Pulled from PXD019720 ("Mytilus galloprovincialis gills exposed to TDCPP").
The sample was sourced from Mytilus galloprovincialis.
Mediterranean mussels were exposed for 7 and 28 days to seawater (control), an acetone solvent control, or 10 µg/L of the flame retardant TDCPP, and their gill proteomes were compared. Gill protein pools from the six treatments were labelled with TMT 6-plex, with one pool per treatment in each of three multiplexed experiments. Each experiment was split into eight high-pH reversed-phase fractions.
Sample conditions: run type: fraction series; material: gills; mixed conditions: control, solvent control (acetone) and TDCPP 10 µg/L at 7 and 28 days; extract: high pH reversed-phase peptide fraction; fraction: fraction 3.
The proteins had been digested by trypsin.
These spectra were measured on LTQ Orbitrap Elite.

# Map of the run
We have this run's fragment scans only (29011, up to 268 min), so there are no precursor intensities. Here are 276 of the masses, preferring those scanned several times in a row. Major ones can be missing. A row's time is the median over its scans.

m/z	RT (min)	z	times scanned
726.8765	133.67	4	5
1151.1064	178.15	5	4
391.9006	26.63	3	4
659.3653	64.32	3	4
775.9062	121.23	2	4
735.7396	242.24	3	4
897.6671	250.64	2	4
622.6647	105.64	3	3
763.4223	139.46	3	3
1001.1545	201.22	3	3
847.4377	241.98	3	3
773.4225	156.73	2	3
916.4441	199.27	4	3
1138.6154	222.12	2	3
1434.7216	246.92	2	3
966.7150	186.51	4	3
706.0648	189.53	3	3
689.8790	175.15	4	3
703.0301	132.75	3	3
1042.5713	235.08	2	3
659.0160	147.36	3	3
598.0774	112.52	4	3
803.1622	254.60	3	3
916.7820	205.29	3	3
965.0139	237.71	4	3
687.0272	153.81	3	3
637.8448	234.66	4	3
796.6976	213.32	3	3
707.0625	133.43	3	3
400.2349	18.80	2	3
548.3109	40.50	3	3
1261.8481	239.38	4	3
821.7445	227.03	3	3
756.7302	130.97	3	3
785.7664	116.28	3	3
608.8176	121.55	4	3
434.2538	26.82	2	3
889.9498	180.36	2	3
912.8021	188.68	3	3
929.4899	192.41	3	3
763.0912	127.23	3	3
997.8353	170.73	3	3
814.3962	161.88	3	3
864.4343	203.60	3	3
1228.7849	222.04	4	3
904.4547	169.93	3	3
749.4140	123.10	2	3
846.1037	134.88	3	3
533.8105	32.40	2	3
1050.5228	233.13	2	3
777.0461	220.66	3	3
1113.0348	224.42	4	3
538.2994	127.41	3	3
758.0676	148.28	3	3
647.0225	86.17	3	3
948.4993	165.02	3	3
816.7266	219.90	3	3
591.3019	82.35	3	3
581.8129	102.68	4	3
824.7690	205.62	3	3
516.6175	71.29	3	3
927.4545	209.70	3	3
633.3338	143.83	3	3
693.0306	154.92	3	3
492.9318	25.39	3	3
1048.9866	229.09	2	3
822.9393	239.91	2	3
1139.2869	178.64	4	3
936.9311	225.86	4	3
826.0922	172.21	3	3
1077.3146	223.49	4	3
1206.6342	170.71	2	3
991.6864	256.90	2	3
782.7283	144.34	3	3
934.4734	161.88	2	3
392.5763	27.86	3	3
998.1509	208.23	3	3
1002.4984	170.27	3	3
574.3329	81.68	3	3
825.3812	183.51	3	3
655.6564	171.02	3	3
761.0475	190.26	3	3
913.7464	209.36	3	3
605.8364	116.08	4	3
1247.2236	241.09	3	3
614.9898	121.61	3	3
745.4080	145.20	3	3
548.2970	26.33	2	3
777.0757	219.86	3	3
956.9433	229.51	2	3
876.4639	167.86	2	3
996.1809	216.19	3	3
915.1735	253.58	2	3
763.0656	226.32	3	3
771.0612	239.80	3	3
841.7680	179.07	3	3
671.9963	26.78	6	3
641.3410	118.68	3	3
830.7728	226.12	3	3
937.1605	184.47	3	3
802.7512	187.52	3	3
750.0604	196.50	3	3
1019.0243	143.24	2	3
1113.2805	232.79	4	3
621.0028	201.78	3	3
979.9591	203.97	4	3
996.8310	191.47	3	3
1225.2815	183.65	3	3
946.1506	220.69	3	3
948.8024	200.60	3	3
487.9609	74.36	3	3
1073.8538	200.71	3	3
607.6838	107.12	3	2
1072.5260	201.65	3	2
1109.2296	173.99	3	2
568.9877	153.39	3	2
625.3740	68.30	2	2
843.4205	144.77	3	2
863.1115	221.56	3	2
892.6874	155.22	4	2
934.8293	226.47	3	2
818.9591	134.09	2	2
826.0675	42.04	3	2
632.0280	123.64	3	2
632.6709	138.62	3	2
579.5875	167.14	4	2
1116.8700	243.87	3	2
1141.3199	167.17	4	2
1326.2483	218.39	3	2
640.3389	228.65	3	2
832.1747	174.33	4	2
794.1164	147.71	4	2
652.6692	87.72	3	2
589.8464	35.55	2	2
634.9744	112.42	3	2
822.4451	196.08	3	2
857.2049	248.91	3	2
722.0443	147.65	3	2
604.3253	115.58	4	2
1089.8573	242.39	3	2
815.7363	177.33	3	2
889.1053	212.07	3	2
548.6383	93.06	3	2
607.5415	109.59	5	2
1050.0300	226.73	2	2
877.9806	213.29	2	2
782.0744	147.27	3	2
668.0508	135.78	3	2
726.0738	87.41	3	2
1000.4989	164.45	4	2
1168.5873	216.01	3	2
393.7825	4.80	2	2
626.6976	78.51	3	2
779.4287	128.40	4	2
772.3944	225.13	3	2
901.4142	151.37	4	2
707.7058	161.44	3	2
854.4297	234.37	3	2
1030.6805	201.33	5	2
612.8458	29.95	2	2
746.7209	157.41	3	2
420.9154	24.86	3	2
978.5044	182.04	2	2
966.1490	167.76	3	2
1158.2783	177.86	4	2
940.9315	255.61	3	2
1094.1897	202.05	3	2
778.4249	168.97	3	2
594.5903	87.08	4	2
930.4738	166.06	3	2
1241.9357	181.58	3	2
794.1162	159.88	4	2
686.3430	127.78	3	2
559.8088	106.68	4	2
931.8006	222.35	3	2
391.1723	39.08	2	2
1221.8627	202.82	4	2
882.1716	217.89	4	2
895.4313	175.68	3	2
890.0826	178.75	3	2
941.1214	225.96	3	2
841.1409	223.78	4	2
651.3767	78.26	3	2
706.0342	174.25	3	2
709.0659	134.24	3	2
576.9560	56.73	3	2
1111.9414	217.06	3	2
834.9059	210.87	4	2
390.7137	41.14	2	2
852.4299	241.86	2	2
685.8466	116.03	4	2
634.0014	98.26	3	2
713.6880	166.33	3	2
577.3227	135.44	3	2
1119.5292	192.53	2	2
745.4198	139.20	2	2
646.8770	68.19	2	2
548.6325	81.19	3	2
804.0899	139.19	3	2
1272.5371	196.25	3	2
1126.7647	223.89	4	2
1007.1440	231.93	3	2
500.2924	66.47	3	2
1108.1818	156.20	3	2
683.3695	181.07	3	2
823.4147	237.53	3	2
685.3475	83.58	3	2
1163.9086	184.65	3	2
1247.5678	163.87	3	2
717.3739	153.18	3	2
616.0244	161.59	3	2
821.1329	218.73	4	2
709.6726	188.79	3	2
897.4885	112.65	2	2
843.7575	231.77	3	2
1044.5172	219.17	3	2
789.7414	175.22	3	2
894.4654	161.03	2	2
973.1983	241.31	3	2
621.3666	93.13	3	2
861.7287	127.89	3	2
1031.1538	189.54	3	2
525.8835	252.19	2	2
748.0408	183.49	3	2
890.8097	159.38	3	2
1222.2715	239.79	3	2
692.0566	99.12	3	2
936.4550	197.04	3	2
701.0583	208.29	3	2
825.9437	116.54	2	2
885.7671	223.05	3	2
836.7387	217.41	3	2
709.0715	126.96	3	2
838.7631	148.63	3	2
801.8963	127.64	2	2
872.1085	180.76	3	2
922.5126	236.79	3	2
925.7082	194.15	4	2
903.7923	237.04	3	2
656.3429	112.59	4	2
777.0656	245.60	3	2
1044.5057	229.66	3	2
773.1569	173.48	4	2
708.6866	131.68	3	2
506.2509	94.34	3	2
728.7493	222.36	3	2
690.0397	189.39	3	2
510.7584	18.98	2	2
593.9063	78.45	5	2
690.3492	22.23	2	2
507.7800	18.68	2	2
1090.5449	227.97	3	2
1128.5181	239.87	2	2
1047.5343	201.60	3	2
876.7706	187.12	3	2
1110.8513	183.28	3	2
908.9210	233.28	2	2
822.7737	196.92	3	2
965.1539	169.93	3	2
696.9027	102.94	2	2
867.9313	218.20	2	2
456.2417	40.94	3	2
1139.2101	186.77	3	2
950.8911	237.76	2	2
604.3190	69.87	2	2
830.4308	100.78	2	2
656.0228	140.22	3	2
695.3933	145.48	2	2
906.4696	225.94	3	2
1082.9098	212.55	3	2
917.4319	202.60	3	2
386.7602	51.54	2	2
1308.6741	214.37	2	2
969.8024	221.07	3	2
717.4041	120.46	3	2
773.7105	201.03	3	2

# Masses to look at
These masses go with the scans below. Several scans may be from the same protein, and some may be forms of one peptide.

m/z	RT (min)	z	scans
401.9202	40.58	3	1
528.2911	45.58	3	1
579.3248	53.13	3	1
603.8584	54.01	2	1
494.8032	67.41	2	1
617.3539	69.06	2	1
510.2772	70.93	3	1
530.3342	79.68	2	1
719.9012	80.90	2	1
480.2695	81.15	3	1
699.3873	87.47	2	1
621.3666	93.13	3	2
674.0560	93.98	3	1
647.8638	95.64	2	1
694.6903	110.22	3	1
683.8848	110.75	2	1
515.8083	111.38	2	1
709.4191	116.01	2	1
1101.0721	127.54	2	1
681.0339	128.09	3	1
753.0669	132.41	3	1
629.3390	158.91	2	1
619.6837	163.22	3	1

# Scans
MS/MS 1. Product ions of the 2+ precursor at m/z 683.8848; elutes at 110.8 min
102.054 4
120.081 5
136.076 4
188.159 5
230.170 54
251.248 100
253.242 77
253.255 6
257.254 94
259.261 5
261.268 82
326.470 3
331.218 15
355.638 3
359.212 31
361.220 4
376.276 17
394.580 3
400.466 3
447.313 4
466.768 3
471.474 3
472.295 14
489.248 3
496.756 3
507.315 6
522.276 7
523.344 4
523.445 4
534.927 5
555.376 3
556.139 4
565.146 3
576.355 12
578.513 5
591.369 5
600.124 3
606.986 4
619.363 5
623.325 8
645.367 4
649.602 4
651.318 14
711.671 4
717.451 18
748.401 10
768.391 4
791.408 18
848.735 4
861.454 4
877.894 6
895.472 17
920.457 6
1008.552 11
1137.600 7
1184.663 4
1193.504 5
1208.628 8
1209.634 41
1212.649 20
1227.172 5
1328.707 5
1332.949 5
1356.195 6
Possible peptides:
1) (tmt)-ELFGDEAK(tmt) [99%]
Peak identities: 376.276 (y(1) +K(tmt)), 447.313 (y(2) +A), 576.355 (y(3) +E), 748.401 (y(5) +GD), 895.472 (y(6) +F), 1008.552 (y(7) +L), 359.212 (b(1) +(tmt)-E), 472.295 (b(2) +L), 619.363 (b(3) +F), 791.408 (b(5) +GD), 920.457 (b(6) +E), 331.218 (a(1)), 591.369 (a(3)), 102.054 (immonium E), 120.081 (immonium F), 230.170 (intact tag)

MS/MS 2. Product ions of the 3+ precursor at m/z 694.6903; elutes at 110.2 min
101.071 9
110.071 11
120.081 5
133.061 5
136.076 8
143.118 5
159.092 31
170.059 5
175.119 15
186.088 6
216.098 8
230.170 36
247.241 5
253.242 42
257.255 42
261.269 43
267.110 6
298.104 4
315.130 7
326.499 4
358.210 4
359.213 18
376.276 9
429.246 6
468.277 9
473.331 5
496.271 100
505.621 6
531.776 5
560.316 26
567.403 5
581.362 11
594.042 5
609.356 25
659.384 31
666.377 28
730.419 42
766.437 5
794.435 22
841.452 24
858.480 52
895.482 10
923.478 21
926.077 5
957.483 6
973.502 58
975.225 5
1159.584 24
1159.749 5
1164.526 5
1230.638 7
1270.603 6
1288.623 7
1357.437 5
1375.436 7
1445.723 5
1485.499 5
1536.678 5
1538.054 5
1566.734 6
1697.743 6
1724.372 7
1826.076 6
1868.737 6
Possible peptides:
1) (tmt)-EHIGQEWDQAVNTAVR [99%]
Peak identities: 175.119 (y(1) +R), 560.316 (y(5)), 659.384 (y(6) +V), 730.419 (y(7) +A), 858.480 (y(8) +Q), 973.502 (y(9) +D), 1159.584 (y(10) +W), 1288.623 (y(11) +E), 359.213 (b(1) +(tmt)-E), 496.271 (b(2) +H), 609.356 (b(3) +I), 666.377 (b(4) +G), 794.435 (b(5) +Q), 923.478 (b(6) +E), 429.246 (y(4)-NH3), 841.452 (y(8)-NH3), 468.277 (a(2)), 581.362 (a(3)), 766.437 (a(5)), 895.482 (a(6)), 186.088 (internal-GQ), 216.098 (internal-NT), 315.130 (internal-GQE), 101.071 (immonium Q), 110.071 (immonium H), 159.092 (immonium W), 230.170 (intact tag)

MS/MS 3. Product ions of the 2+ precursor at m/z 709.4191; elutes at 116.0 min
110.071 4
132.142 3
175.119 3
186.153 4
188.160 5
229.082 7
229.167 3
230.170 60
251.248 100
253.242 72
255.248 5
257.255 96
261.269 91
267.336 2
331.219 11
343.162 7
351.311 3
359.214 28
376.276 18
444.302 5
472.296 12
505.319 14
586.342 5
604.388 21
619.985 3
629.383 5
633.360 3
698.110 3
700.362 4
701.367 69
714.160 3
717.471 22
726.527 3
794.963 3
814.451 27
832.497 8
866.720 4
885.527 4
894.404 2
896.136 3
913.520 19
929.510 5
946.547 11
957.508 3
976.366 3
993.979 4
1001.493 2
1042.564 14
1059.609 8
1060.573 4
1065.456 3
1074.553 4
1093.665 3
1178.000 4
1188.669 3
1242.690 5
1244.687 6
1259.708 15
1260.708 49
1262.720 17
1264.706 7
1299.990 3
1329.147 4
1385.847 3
Possible peptides:
1) (tmt)-EINDLVEK(tmt) [99%]
Peak identities: 376.276 (y(1) +K(tmt)), 505.319 (y(2) +E), 604.388 (y(3) +V), 717.471 (y(4) +L), 832.497 (y(5) +D), 946.547 (y(6) +N), 359.214 (b(1) +(tmt)-E), 472.296 (b(2) +I), 586.342 (b(3) +N), 701.367 (b(4) +D), 814.451 (b(5) +L), 913.520 (b(6) +V), 1042.564 (b(7) +E), 929.510 (y(6)-NH3), 331.219 (a(1)), 444.302 (a(2)), 885.527 (a(6)), 343.162 (internal-IND), 230.170 (intact tag)

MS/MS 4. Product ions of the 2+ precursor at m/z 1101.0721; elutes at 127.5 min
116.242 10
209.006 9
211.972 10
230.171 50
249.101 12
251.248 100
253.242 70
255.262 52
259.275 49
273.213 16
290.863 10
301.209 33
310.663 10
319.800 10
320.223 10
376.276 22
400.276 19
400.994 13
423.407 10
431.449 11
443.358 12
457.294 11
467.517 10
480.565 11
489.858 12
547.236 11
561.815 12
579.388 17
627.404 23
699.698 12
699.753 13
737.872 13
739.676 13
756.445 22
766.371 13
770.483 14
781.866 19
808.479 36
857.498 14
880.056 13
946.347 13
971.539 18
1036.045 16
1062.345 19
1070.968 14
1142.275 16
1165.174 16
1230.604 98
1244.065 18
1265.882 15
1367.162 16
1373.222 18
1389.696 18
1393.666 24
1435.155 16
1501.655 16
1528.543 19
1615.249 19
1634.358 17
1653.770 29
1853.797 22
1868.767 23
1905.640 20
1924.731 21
Possible peptides:
1) (tmt)-AVGGLETEEDYPYTAK(tmt) [99%]
Peak identities: 376.276 (y(1) +K(tmt)), 808.479 (y(5)), 971.539 (y(6) +Y), 301.209 (b(1) +(tmt)-A), 400.276 (b(2) +V), 457.294 (b(3) +G), 627.404 (b(5) +GL), 756.445 (b(6) +E), 857.498 (b(7) +T), 1230.604 (b(10) +EED), 1393.666 (b(11) +Y), 1653.770 (b(13) +PY), 273.213 (a(1)), 230.171 (intact tag)

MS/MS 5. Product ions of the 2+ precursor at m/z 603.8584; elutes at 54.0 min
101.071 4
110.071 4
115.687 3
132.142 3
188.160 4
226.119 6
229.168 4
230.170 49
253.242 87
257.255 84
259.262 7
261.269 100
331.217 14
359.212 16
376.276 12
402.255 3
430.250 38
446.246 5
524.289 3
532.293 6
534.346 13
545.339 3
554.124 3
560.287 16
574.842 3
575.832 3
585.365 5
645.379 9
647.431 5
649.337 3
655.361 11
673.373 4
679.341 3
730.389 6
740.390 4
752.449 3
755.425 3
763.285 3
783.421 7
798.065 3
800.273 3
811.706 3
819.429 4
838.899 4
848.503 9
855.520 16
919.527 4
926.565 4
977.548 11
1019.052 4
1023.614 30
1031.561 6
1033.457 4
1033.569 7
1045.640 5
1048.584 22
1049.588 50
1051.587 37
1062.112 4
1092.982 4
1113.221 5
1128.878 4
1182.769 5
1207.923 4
Possible peptides:
1) (tmt)-ESNIGTK(tmt) [90%]
Peak identities: 376.276 (y(1) +K(tmt)), 534.346 (y(3) +GT), 647.431 (y(4) +I), 848.503 (y(6) +SN), 359.212 (b(1) +(tmt)-E), 446.246 (b(2) +S), 560.287 (b(3) +N), 673.373 (b(4) +I), 730.389 (b(5) +G), 655.361 (b(4)-H2O), 331.217 (a(1)), 532.293 (a(3)), 645.379 (a(4)), 230.170 (intact tag)
Probably mixed in: (tmt)-EAPQQPAPEK(tmt)PR (3+, m/z 602.68): 430.250 (b(2)), 783.421 (b(5)), 855.520 (y(5)), 926.565 (y(6)), 1023.614 (y(7))

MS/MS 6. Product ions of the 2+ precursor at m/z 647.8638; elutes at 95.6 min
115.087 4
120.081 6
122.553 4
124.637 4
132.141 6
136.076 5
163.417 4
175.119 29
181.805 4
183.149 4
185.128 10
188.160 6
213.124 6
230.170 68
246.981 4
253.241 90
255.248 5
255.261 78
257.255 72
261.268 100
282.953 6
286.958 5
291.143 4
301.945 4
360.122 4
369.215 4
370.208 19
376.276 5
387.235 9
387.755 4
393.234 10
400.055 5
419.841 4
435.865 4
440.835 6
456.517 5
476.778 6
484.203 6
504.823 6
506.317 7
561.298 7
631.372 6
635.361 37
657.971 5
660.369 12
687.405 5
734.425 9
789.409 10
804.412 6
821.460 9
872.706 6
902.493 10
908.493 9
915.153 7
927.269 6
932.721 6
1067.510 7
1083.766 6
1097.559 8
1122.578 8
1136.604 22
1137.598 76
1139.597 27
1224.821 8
Possible peptides:
1) (tmt)-YIEVSSP(ox)VR [75%]
2) other [25%]
Peak identities: 175.119 (y(1) +R), 387.235 (y(3) +P(ox)V), 561.298 (y(5) +SS), 660.369 (y(6) +V), 789.409 (y(7) +E), 902.493 (y(8) +I), 393.234 (b(1) +(tmt)-Y), 506.317 (b(2) +I), 635.361 (b(3) +E), 734.425 (b(4) +V), 821.460 (b(5) +S), 908.493 (b(6) +S), 370.208 (y(3)-NH3), 136.076 (immonium Y), 230.170 (intact tag)

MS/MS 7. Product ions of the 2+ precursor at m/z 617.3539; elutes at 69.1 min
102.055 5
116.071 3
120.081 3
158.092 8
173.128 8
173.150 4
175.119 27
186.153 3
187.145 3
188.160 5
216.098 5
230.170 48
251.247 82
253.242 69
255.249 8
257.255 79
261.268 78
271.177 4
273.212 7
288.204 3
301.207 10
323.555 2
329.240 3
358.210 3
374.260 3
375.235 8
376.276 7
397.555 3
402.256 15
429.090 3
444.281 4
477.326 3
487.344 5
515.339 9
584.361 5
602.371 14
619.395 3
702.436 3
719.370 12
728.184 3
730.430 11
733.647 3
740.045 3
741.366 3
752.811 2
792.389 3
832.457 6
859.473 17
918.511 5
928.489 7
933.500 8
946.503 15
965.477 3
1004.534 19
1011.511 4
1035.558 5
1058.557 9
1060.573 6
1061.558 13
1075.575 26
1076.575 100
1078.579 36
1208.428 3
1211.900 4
Possible peptides:
1) (tmt)-ATISQESLR [99%]
Peak identities: 175.119 (y(1) +R), 288.204 (y(2) +L), 375.235 (y(3) +S), 719.370 (y(6) +SQE), 832.457 (y(7) +I), 933.500 (y(8) +T), 301.207 (b(1) +(tmt)-A), 402.256 (b(2) +T), 515.339 (b(3) +I), 602.371 (b(4) +S), 730.430 (b(5) +Q), 859.473 (b(6) +E), 946.503 (b(7) +S), 158.092 (y(1)-NH3), 271.177 (y(2)-NH3), 358.210 (y(3)-NH3), 584.361 (b(4)-H2O), 928.489 (b(7)-H2O), 273.212 (a(1)), 374.260 (a(2)), 487.344 (a(3)), 702.436 (a(5)), 918.511 (a(7)), 102.055 (immonium E), 230.170 (intact tag)

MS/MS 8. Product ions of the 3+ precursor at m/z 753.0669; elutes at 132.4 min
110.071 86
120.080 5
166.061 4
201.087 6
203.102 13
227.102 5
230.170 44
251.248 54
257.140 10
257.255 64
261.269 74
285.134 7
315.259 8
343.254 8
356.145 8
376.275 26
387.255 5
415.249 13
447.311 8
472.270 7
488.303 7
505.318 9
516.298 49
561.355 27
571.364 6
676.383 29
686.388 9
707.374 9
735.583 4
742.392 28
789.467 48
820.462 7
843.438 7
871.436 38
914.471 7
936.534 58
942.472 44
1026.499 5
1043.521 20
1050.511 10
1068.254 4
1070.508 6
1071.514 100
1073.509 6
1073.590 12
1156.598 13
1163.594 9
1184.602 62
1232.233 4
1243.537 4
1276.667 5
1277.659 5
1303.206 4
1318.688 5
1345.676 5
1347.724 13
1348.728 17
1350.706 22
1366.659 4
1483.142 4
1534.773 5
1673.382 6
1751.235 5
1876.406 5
Possible peptides:
1) (tmt)-GQTPEEAELHFLDNAK(tmt) [99%]
Peak identities: 376.275 (y(1) +K(tmt)), 447.311 (y(2) +A), 561.355 (y(3) +N), 676.383 (y(4) +D), 789.467 (y(5) +L), 936.534 (y(6) +F), 1073.590 (y(7) +H), 415.249 (b(2) +(tmt)-GQ), 516.298 (b(3) +T), 742.392 (b(5) +PE), 871.436 (b(6) +E), 942.472 (b(7) +A), 1071.514 (b(8) +E), 1184.602 (b(9) +L), 387.255 (a(2)), 488.303 (a(3)), 843.438 (a(6)), 914.471 (a(7)), 1043.521 (a(8)), 1156.598 (a(9)), 201.087 (internal-EA), 227.102 (internal-PE), 257.140 (internal-HF-CO), 285.134 (internal-HF), 356.145 (internal-PEE), 110.071 (immonium H), 120.080 (immonium F), 230.170 (intact tag)

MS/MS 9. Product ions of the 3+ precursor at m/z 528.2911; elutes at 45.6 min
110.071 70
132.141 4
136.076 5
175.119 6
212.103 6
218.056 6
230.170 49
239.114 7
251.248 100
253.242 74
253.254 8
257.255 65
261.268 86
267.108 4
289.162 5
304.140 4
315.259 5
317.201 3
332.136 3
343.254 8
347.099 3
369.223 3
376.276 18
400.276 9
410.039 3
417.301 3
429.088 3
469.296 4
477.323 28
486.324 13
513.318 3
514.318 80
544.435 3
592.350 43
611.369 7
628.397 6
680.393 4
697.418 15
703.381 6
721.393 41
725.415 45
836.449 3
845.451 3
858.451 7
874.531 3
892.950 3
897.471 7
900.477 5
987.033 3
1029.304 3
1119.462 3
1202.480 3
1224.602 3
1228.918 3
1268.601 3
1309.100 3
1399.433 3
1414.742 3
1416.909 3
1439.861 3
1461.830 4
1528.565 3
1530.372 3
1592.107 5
Possible peptides:
1) (tmt)-IGNPNHEDTK(tmt) [99%]
Peak identities: 376.276 (y(1) +K(tmt)), 477.323 (y(2) +T), 592.350 (y(3) +D), 721.393 (y(4) +E), 858.451 (y(5) +H), 343.254 (b(1) +(tmt)-I), 400.276 (b(2) +G), 514.318 (b(3) +N), 611.369 (b(4) +P), 725.415 (b(5) +N), 703.381 (y(4)-H2O), 845.451 (b(6)-NH3), 315.259 (a(1)), 486.324 (a(3)), 697.418 (a(5)), 212.103 (internal-NP), 239.114 (internal-HE-CO), 267.108 (internal-HE), 110.071 (immonium H), 230.170 (intact tag)

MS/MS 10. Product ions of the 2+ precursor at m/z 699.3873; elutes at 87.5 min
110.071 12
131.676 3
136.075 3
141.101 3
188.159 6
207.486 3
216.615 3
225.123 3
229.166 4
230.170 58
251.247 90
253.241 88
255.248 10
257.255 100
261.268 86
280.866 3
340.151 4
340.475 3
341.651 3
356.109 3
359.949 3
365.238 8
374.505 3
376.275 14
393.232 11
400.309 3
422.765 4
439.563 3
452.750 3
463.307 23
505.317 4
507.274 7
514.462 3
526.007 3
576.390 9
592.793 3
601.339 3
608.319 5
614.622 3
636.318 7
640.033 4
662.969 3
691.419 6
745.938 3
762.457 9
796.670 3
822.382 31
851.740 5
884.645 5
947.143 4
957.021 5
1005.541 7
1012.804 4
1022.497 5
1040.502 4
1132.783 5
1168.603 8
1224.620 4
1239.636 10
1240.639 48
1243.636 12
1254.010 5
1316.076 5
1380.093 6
Possible peptides:
1) (tmt)-YNEADLSK(tmt) [99%]
Peak identities: 376.275 (y(1) +K(tmt)), 463.307 (y(2) +S), 576.390 (y(3) +L), 691.419 (y(4) +D), 762.457 (y(5) +A), 1005.541 (y(7) +NE), 393.232 (b(1) +(tmt)-Y), 507.274 (b(2) +N), 636.318 (b(3) +E), 822.382 (b(5) +AD), 1022.497 (b(7) +LS), 365.238 (a(1)), 608.319 (a(3)), 136.075 (immonium Y), 230.170 (intact tag)

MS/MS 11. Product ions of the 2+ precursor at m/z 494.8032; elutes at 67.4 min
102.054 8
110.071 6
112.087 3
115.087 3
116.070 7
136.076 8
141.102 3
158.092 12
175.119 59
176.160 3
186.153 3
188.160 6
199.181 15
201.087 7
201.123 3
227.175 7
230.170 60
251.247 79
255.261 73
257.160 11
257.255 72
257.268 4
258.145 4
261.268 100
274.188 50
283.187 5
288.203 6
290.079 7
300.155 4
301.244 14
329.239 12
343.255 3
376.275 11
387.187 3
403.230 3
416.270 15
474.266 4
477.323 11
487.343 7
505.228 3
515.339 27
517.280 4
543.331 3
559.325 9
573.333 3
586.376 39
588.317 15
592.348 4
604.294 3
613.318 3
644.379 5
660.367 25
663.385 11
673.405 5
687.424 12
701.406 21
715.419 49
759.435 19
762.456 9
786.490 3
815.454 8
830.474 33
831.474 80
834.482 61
Possible peptides:
1) (tmt)-VSVAEVR [99%]
Peak identities: 175.119 (y(1) +R), 274.188 (y(2) +V), 403.230 (y(3) +E), 474.266 (y(4) +A), 573.333 (y(5) +V), 660.367 (y(6) +S), 329.239 (b(1) +(tmt)-V), 416.270 (b(2) +S), 515.339 (b(3) +V), 586.376 (b(4) +A), 715.419 (b(5) +E), 158.092 (y(1)-NH3), 257.160 (y(2)-NH3), 301.244 (a(1)), 487.343 (a(3)), 687.424 (a(5)), 258.145 (internal-SVA), 300.155 (internal-VAE), 387.187 (internal-SVAE), 102.054 (immonium E), 112.087 (immonium R-NH3), 230.170 (intact tag)

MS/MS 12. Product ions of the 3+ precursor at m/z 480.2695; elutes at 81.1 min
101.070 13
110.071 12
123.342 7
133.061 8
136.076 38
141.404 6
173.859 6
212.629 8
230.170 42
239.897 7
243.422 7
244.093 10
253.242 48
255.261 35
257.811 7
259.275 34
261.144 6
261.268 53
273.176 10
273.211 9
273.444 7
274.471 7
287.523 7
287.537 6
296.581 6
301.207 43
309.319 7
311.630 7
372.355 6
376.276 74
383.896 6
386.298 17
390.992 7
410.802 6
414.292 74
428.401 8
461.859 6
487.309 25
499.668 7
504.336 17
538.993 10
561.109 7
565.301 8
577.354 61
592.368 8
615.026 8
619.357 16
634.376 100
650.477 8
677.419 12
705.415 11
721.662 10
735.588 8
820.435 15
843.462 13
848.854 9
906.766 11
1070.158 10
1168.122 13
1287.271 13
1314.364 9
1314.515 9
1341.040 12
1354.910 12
Possible peptides:
1) (tmt)-AIYGADDQK(tmt) [99%]
Peak identities: 376.276 (y(1) +K(tmt)), 504.336 (y(2) +Q), 619.357 (y(3) +D), 301.207 (b(1) +(tmt)-A), 414.292 (b(2) +I), 577.354 (b(3) +Y), 634.376 (b(4) +G), 705.415 (b(5) +A), 820.435 (b(6) +D), 487.309 (y(2)-NH3), 273.211 (a(1)), 386.298 (a(2)), 677.419 (a(5)), 244.093 (internal-DQ), 101.070 (immonium Q), 136.076 (immonium Y), 230.170 (intact tag)

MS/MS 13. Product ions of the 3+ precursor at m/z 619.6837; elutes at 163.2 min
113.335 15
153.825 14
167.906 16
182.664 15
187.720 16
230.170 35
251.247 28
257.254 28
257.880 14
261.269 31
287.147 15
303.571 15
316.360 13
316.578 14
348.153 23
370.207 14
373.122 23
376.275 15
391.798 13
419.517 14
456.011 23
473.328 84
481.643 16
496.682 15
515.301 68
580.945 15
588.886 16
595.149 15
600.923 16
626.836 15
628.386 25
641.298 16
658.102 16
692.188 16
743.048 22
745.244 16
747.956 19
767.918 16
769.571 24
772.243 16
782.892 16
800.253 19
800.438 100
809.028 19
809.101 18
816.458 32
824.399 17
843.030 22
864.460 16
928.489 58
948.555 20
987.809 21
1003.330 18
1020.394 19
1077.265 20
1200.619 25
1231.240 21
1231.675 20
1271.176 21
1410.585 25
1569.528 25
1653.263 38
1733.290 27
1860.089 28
Possible peptides:
1) (tmt)-LGDIGDQILDDPK(tmt) [99%]
Peak identities: 376.275 (y(1) +K(tmt)), 473.328 (y(2) +P), 816.458 (y(5) +LDD), 515.301 (b(3) +(tmt)-LGD), 628.386 (b(4) +I), 800.438 (b(6) +GD), 928.489 (b(7) +Q), 230.170 (intact tag)

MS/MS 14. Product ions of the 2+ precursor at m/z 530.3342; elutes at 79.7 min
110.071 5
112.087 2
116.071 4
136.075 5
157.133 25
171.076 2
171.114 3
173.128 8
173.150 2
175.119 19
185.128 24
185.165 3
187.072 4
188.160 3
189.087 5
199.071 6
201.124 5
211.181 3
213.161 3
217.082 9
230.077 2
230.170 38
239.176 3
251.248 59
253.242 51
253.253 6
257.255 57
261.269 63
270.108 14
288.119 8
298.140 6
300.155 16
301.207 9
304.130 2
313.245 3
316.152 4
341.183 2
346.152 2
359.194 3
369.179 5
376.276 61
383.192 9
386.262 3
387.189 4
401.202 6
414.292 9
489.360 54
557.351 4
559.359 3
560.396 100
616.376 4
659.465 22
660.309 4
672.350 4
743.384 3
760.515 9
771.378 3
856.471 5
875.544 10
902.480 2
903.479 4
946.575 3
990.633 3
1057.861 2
Possible peptides:
1) LADTVAIK(tmt) [99%]
Peak identities: 376.276 (y(1) +K(tmt)), 489.360 (y(2) +I), 560.396 (y(3) +A), 659.465 (y(4) +V), 760.515 (y(5) +T), 875.544 (y(6) +D), 946.575 (y(7) +A), 185.128 (b(2) +LA), 300.155 (b(3) +D), 401.202 (b(4) +T), 383.192 (b(4)-H2O), 157.133 (a(2)), 171.114 (internal-VA), 173.128 (internal-TV-CO), 187.072 (internal-AD), 189.087 (internal-DT-CO), 199.071 (internal-DT-H2O), 201.124 (internal-TV), 217.082 (internal-DT), 270.108 (internal-ADT-H2O), 288.119 (internal-ADT), 298.140 (internal-DTV-H2O), 316.152 (internal-DTV), 387.189 (internal-ADTV), 230.170 (intact tag)

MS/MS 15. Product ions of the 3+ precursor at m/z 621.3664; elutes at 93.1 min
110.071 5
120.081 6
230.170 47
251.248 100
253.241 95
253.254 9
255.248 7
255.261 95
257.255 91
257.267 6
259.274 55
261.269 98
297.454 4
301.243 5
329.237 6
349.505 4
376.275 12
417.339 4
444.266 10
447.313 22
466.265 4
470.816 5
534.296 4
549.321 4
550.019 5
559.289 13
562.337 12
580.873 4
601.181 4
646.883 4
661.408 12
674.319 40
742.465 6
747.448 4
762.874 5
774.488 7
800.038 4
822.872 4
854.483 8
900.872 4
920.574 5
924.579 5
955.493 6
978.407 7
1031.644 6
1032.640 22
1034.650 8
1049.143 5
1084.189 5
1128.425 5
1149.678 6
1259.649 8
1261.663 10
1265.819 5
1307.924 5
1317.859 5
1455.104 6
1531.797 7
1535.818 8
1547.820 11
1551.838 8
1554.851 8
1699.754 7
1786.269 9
Possible peptides:
1) (tmt)-VDDN(deam)GK(tmt)IVDAK(tmt) [90%]
Peak identities: 376.275 (y(1) +K(tmt)), 447.313 (y(2) +A), 562.337 (y(3) +D), 661.408 (y(4) +V), 774.488 (y(5) +I), 329.237 (b(1) +(tmt)-V), 444.266 (b(2) +D), 559.289 (b(3) +D), 674.319 (b(4) +N(deam)), 301.243 (a(1)), 230.170 (intact tag)

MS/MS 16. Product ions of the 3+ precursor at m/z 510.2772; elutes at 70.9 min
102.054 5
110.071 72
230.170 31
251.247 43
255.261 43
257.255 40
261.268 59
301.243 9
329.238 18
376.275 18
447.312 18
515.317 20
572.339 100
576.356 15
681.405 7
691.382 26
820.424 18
Possible peptides:
1) (tmt)-VWGHEDEAK(tmt) [99%]
Peak identities: 376.275 (y(1) +K(tmt)), 447.312 (y(2) +A), 576.356 (y(3) +E), 691.382 (y(4) +D), 820.424 (y(5) +E), 329.238 (b(1) +(tmt)-V), 515.317 (b(2) +W), 572.339 (b(3) +G), 301.243 (a(1)), 102.054 (immonium E), 110.071 (immonium H), 230.170 (intact tag)

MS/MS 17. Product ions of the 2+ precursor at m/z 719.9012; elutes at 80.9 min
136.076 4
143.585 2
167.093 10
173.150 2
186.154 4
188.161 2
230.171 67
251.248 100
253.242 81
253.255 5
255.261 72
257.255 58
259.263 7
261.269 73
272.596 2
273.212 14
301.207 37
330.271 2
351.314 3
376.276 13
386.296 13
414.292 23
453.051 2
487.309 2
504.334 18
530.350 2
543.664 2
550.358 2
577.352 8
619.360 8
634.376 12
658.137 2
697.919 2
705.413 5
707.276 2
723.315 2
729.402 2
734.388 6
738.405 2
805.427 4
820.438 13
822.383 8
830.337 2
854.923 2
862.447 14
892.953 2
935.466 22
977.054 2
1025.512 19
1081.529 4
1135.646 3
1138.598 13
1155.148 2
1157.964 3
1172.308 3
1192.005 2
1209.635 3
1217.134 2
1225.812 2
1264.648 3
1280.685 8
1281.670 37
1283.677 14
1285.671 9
The same neutral mass as scan 12, in a different charge state and at about the same time. Recurring here: scan 12's b(2), b(3), b(4), b(5), b(6), y(1), y(2) and y(3).
Possible peptides:
1) (tmt)-AIYGADDQK(tmt) [99%]
Peak identities: 376.276 (y(1) +K(tmt)), 504.334 (y(2) +Q), 619.360 (y(3) +D), 734.388 (y(4) +D), 805.427 (y(5) +A), 862.447 (y(6) +G), 1025.512 (y(7) +Y), 1138.598 (y(8) +I), 301.207 (b(1) +(tmt)-A), 414.292 (b(2) +I), 577.352 (b(3) +Y), 634.376 (b(4) +G), 705.413 (b(5) +A), 820.438 (b(6) +D), 935.466 (b(7) +D), 487.309 (y(2)-NH3), 273.212 (a(1)), 386.296 (a(2)), 136.076 (immonium Y), 230.171 (intact tag)

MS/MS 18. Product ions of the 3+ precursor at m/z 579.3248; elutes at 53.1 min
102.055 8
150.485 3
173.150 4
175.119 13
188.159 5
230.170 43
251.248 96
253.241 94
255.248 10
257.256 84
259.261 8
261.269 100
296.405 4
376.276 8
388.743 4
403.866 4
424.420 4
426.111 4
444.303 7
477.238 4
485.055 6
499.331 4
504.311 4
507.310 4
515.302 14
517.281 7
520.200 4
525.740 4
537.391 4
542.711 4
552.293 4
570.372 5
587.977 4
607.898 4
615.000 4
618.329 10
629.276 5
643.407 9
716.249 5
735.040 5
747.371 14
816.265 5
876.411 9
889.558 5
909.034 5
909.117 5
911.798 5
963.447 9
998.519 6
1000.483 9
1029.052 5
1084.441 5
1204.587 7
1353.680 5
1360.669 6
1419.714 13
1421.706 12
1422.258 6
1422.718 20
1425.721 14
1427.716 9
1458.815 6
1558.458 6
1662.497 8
Possible peptides:
1) (tmt)-GTETEESLQK(tmt)R [90%]
Peak identities: 175.119 (y(1) +R), 517.281 (b(3) +(tmt)-GTE), 618.329 (b(4) +T), 747.371 (b(5) +E), 876.411 (b(6) +E), 963.447 (b(7) +S), 1204.587 (b(9) +LQ), 643.407 (y(3)-NH3), 102.055 (immonium E), 230.170 (intact tag)

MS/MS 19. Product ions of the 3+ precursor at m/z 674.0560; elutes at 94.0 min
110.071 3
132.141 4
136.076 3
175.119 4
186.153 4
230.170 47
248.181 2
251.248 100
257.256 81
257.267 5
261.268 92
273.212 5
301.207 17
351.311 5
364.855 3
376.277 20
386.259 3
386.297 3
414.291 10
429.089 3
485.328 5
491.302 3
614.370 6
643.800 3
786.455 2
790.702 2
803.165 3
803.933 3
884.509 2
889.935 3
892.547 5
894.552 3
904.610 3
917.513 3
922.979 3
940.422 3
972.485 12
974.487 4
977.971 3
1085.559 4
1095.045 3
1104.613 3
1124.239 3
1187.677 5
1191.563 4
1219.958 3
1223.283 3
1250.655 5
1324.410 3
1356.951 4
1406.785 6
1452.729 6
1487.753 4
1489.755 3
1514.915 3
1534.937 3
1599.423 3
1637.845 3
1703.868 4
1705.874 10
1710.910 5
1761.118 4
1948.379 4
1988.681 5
Possible peptides:
1) (tmt)-ALAEGEGDLSK(tmt)DK(tmt) [99%]
Peak identities: 376.277 (y(1) +K(tmt)), 491.302 (y(2) +D), 1406.785 (y(9)), 803.933 (y(11)++ +AE), 301.207 (b(1) +(tmt)-A), 414.291 (b(2) +L), 485.328 (b(3) +A), 614.370 (b(4) +E), 972.485 (b(8)), 1085.559 (b(9) +L), 273.212 (a(1)), 386.297 (a(2)), 230.170 (intact tag)

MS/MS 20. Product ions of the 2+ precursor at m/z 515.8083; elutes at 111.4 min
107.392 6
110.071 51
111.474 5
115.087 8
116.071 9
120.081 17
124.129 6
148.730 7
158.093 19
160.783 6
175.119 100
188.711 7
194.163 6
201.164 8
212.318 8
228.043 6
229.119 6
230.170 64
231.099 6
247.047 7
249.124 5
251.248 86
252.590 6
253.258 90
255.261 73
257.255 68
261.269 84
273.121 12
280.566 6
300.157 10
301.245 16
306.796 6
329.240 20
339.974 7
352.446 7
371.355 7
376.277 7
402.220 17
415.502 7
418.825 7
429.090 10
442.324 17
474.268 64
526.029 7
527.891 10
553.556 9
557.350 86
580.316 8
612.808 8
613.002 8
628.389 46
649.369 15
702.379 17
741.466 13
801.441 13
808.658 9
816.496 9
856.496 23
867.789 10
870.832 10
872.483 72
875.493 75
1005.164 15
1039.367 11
Possible peptides:
1) (tmt)-VLDALDR [45%]
2) (tmt)-VIDALDR [45%]
Peak identities (first sequence): 175.119 (y(1) +R), 474.268 (y(4) +ALD), 702.379 (y(6) +LD), 329.240 (b(1) +(tmt)-V), 442.324 (b(2) +L), 557.350 (b(3) +D), 628.389 (b(4) +A), 741.466 (b(5) +L), 856.496 (b(6) +D), 158.093 (y(1)-NH3), 273.121 (y(2)-NH3), 301.245 (a(1)), 300.157 (internal-LDA), 230.170 (intact tag)

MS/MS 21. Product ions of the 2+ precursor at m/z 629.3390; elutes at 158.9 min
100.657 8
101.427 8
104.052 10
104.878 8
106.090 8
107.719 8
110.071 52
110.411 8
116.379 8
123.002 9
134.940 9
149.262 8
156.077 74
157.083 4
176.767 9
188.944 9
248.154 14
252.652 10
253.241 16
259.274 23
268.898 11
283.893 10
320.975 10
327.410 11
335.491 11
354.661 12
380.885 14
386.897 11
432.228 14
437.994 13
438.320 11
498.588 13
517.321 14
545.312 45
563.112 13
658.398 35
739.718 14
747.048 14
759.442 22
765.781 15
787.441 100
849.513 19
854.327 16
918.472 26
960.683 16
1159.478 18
Possible peptides: not identified

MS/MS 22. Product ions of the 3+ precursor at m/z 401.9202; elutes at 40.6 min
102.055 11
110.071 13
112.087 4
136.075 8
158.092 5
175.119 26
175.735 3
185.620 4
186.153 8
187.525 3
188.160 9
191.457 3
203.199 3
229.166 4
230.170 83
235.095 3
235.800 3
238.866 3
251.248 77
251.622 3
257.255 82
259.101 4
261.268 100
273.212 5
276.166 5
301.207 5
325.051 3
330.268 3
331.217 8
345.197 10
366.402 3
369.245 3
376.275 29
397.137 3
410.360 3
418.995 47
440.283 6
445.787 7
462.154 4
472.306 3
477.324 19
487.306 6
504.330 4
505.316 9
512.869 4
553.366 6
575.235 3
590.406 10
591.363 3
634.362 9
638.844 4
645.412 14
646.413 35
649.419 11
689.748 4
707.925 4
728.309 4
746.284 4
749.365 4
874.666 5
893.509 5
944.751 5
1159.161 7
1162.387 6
Possible peptides: unknown

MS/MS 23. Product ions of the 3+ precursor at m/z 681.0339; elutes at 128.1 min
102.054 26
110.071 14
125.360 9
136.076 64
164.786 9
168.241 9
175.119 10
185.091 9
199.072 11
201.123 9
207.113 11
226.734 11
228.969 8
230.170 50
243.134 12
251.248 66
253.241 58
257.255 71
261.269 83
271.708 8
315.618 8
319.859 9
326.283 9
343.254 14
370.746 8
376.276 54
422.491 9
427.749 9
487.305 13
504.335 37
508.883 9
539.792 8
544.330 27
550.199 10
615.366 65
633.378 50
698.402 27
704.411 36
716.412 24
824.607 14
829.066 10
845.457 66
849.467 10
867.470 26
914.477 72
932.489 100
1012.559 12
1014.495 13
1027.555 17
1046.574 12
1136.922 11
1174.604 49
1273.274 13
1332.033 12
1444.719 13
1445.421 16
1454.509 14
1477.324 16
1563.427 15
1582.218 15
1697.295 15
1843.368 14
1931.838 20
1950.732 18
Possible peptides:
1) (tmt)-INSATESLEYAEQK(tmt) [99%]
Peak identities: 376.276 (y(1) +K(tmt)), 504.335 (y(2) +Q), 633.378 (y(3) +E), 704.411 (y(4) +A), 867.470 (y(5) +Y), 343.254 (b(1) +(tmt)-I), 544.330 (b(3) +NS), 615.366 (b(4) +A), 716.412 (b(5) +T), 845.457 (b(6) +E), 932.489 (b(7) +S), 487.305 (y(2)-NH3), 849.467 (y(5)-H2O), 698.402 (b(5)-H2O), 914.477 (b(7)-H2O), 1027.555 (b(8)-H2O), 201.123 (internal-SL), 243.134 (internal-LE), 102.054 (immonium E), 136.076 (immonium Y), 230.170 (intact tag)

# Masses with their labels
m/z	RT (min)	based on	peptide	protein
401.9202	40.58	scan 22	unknown	-
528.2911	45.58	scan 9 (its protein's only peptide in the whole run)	(tmt)-IGNPNHEDTK(tmt)	Aldehyde dehydrogenase family 9 member A1 (A0A8B6HMG6) (rests on one peptide)
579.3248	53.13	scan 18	(tmt)-GTETEESLQK(tmt)R	Guanylate kinase (A0A8B6E4G6)
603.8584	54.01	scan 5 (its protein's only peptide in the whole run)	(tmt)-ESNIGTK(tmt)	GH29D-like beta-sandwich domain-containing protein (A0A8B6BV77) (rests on one peptide)
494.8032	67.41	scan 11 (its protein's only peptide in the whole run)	(tmt)-VSVAEVR	Calmodulin (A0A8B6HCD1) (rests on one peptide)
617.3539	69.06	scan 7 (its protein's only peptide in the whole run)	(tmt)-ATISQESLR	Poly [ADP-ribose] polymerase (A0A8B6H758) (rests on one peptide)
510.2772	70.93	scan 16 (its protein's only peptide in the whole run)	(tmt)-VWGHEDEAK(tmt)	EF-hand domain-containing protein (A0A8B6EPJ8) (rests on one peptide)
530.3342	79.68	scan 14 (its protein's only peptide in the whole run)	LADTVAIK(tmt)	Cytosolic nonspecific dipeptidase (A0A8B6FAQ9) (rests on one peptide)
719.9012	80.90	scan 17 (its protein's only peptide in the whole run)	(tmt)-AIYGADDQK(tmt)	Nucleoside diphosphate kinase homolog 5 (A0A8B6DBB7) (rests on one peptide)
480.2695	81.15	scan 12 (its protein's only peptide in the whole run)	(tmt)-AIYGADDQK(tmt)	Nucleoside diphosphate kinase homolog 5 (A0A8B6DBB7) (rests on one peptide)
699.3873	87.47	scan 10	(tmt)-YNEADLSK(tmt)	Mitochondrial import inner membrane translocase subunit (A0A8B6CF67)
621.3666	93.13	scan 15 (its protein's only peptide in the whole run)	(tmt)-VDDN(deam)GK(tmt)IVDAK(tmt)	Iron-sulfur cluster assembly enzyme ISCU (A0A8B6FDW2) (rests on one peptide)
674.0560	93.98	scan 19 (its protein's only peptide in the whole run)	(tmt)-ALAEGEGDLSK(tmt)DK(tmt)	cysteine--tRNA ligase (A0A8B6F3Y2) (rests on one peptide)
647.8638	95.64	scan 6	(tmt)-YIEVSSP(ox)VR (uncertain)	Metalloendopeptidase (A0A8B6BG18), if the peptide is right
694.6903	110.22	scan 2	(tmt)-EHIGQEWDQAVNTAVR	Erythrocyte membrane protein band 4.1 (A0A8B6ENJ2)
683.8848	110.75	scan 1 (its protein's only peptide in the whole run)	(tmt)-ELFGDEAK(tmt)	Prenylcysteine oxidase / farnesylcysteine lyase (A0A8B6ET55) (rests on one peptide)
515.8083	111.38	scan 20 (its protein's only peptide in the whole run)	(tmt)-VLDALDR (I or L uncertain)	RAVE complex protein Rav1 C-terminal domain-containing protein (A0A8B6D6F7) (rests on one peptide)
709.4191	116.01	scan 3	(tmt)-EINDLVEK(tmt)	Heat shock 70kDa protein 4 (A0A8B6HQH7)
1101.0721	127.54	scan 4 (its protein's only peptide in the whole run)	(tmt)-AVGGLETEEDYPYTAK(tmt)	Cathepsin L (A0A8B6ERX1) (rests on one peptide)
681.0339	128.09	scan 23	(tmt)-INSATESLEYAEQK(tmt)	Guanylate kinase (A0A8B6E4G6)
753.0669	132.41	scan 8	(tmt)-GQTPEEAELHFLDNAK(tmt)	Erythrocyte membrane protein band 4.1 (A0A8B6ENJ2)
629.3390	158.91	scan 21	unknown	-
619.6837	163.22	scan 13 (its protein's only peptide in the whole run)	(tmt)-LGDIGDQILDDPK(tmt)	Contactin associated protein-like 2 (A0A8B6CA87) (rests on one peptide)

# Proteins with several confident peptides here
- Scans 2 and 8: 2 peptides of Erythrocyte membrane protein band 4.1 (MGAL_10B051816, A0A8B6ENJ2). These scans cover residues 192-207 and 558-573 of its 659 residues.
- Scans 18 and 23: 2 peptides of Guanylate kinase (MGAL_10B000335, A0A8B6E4G6). These scans cover residues 83-107 of its 149 residues.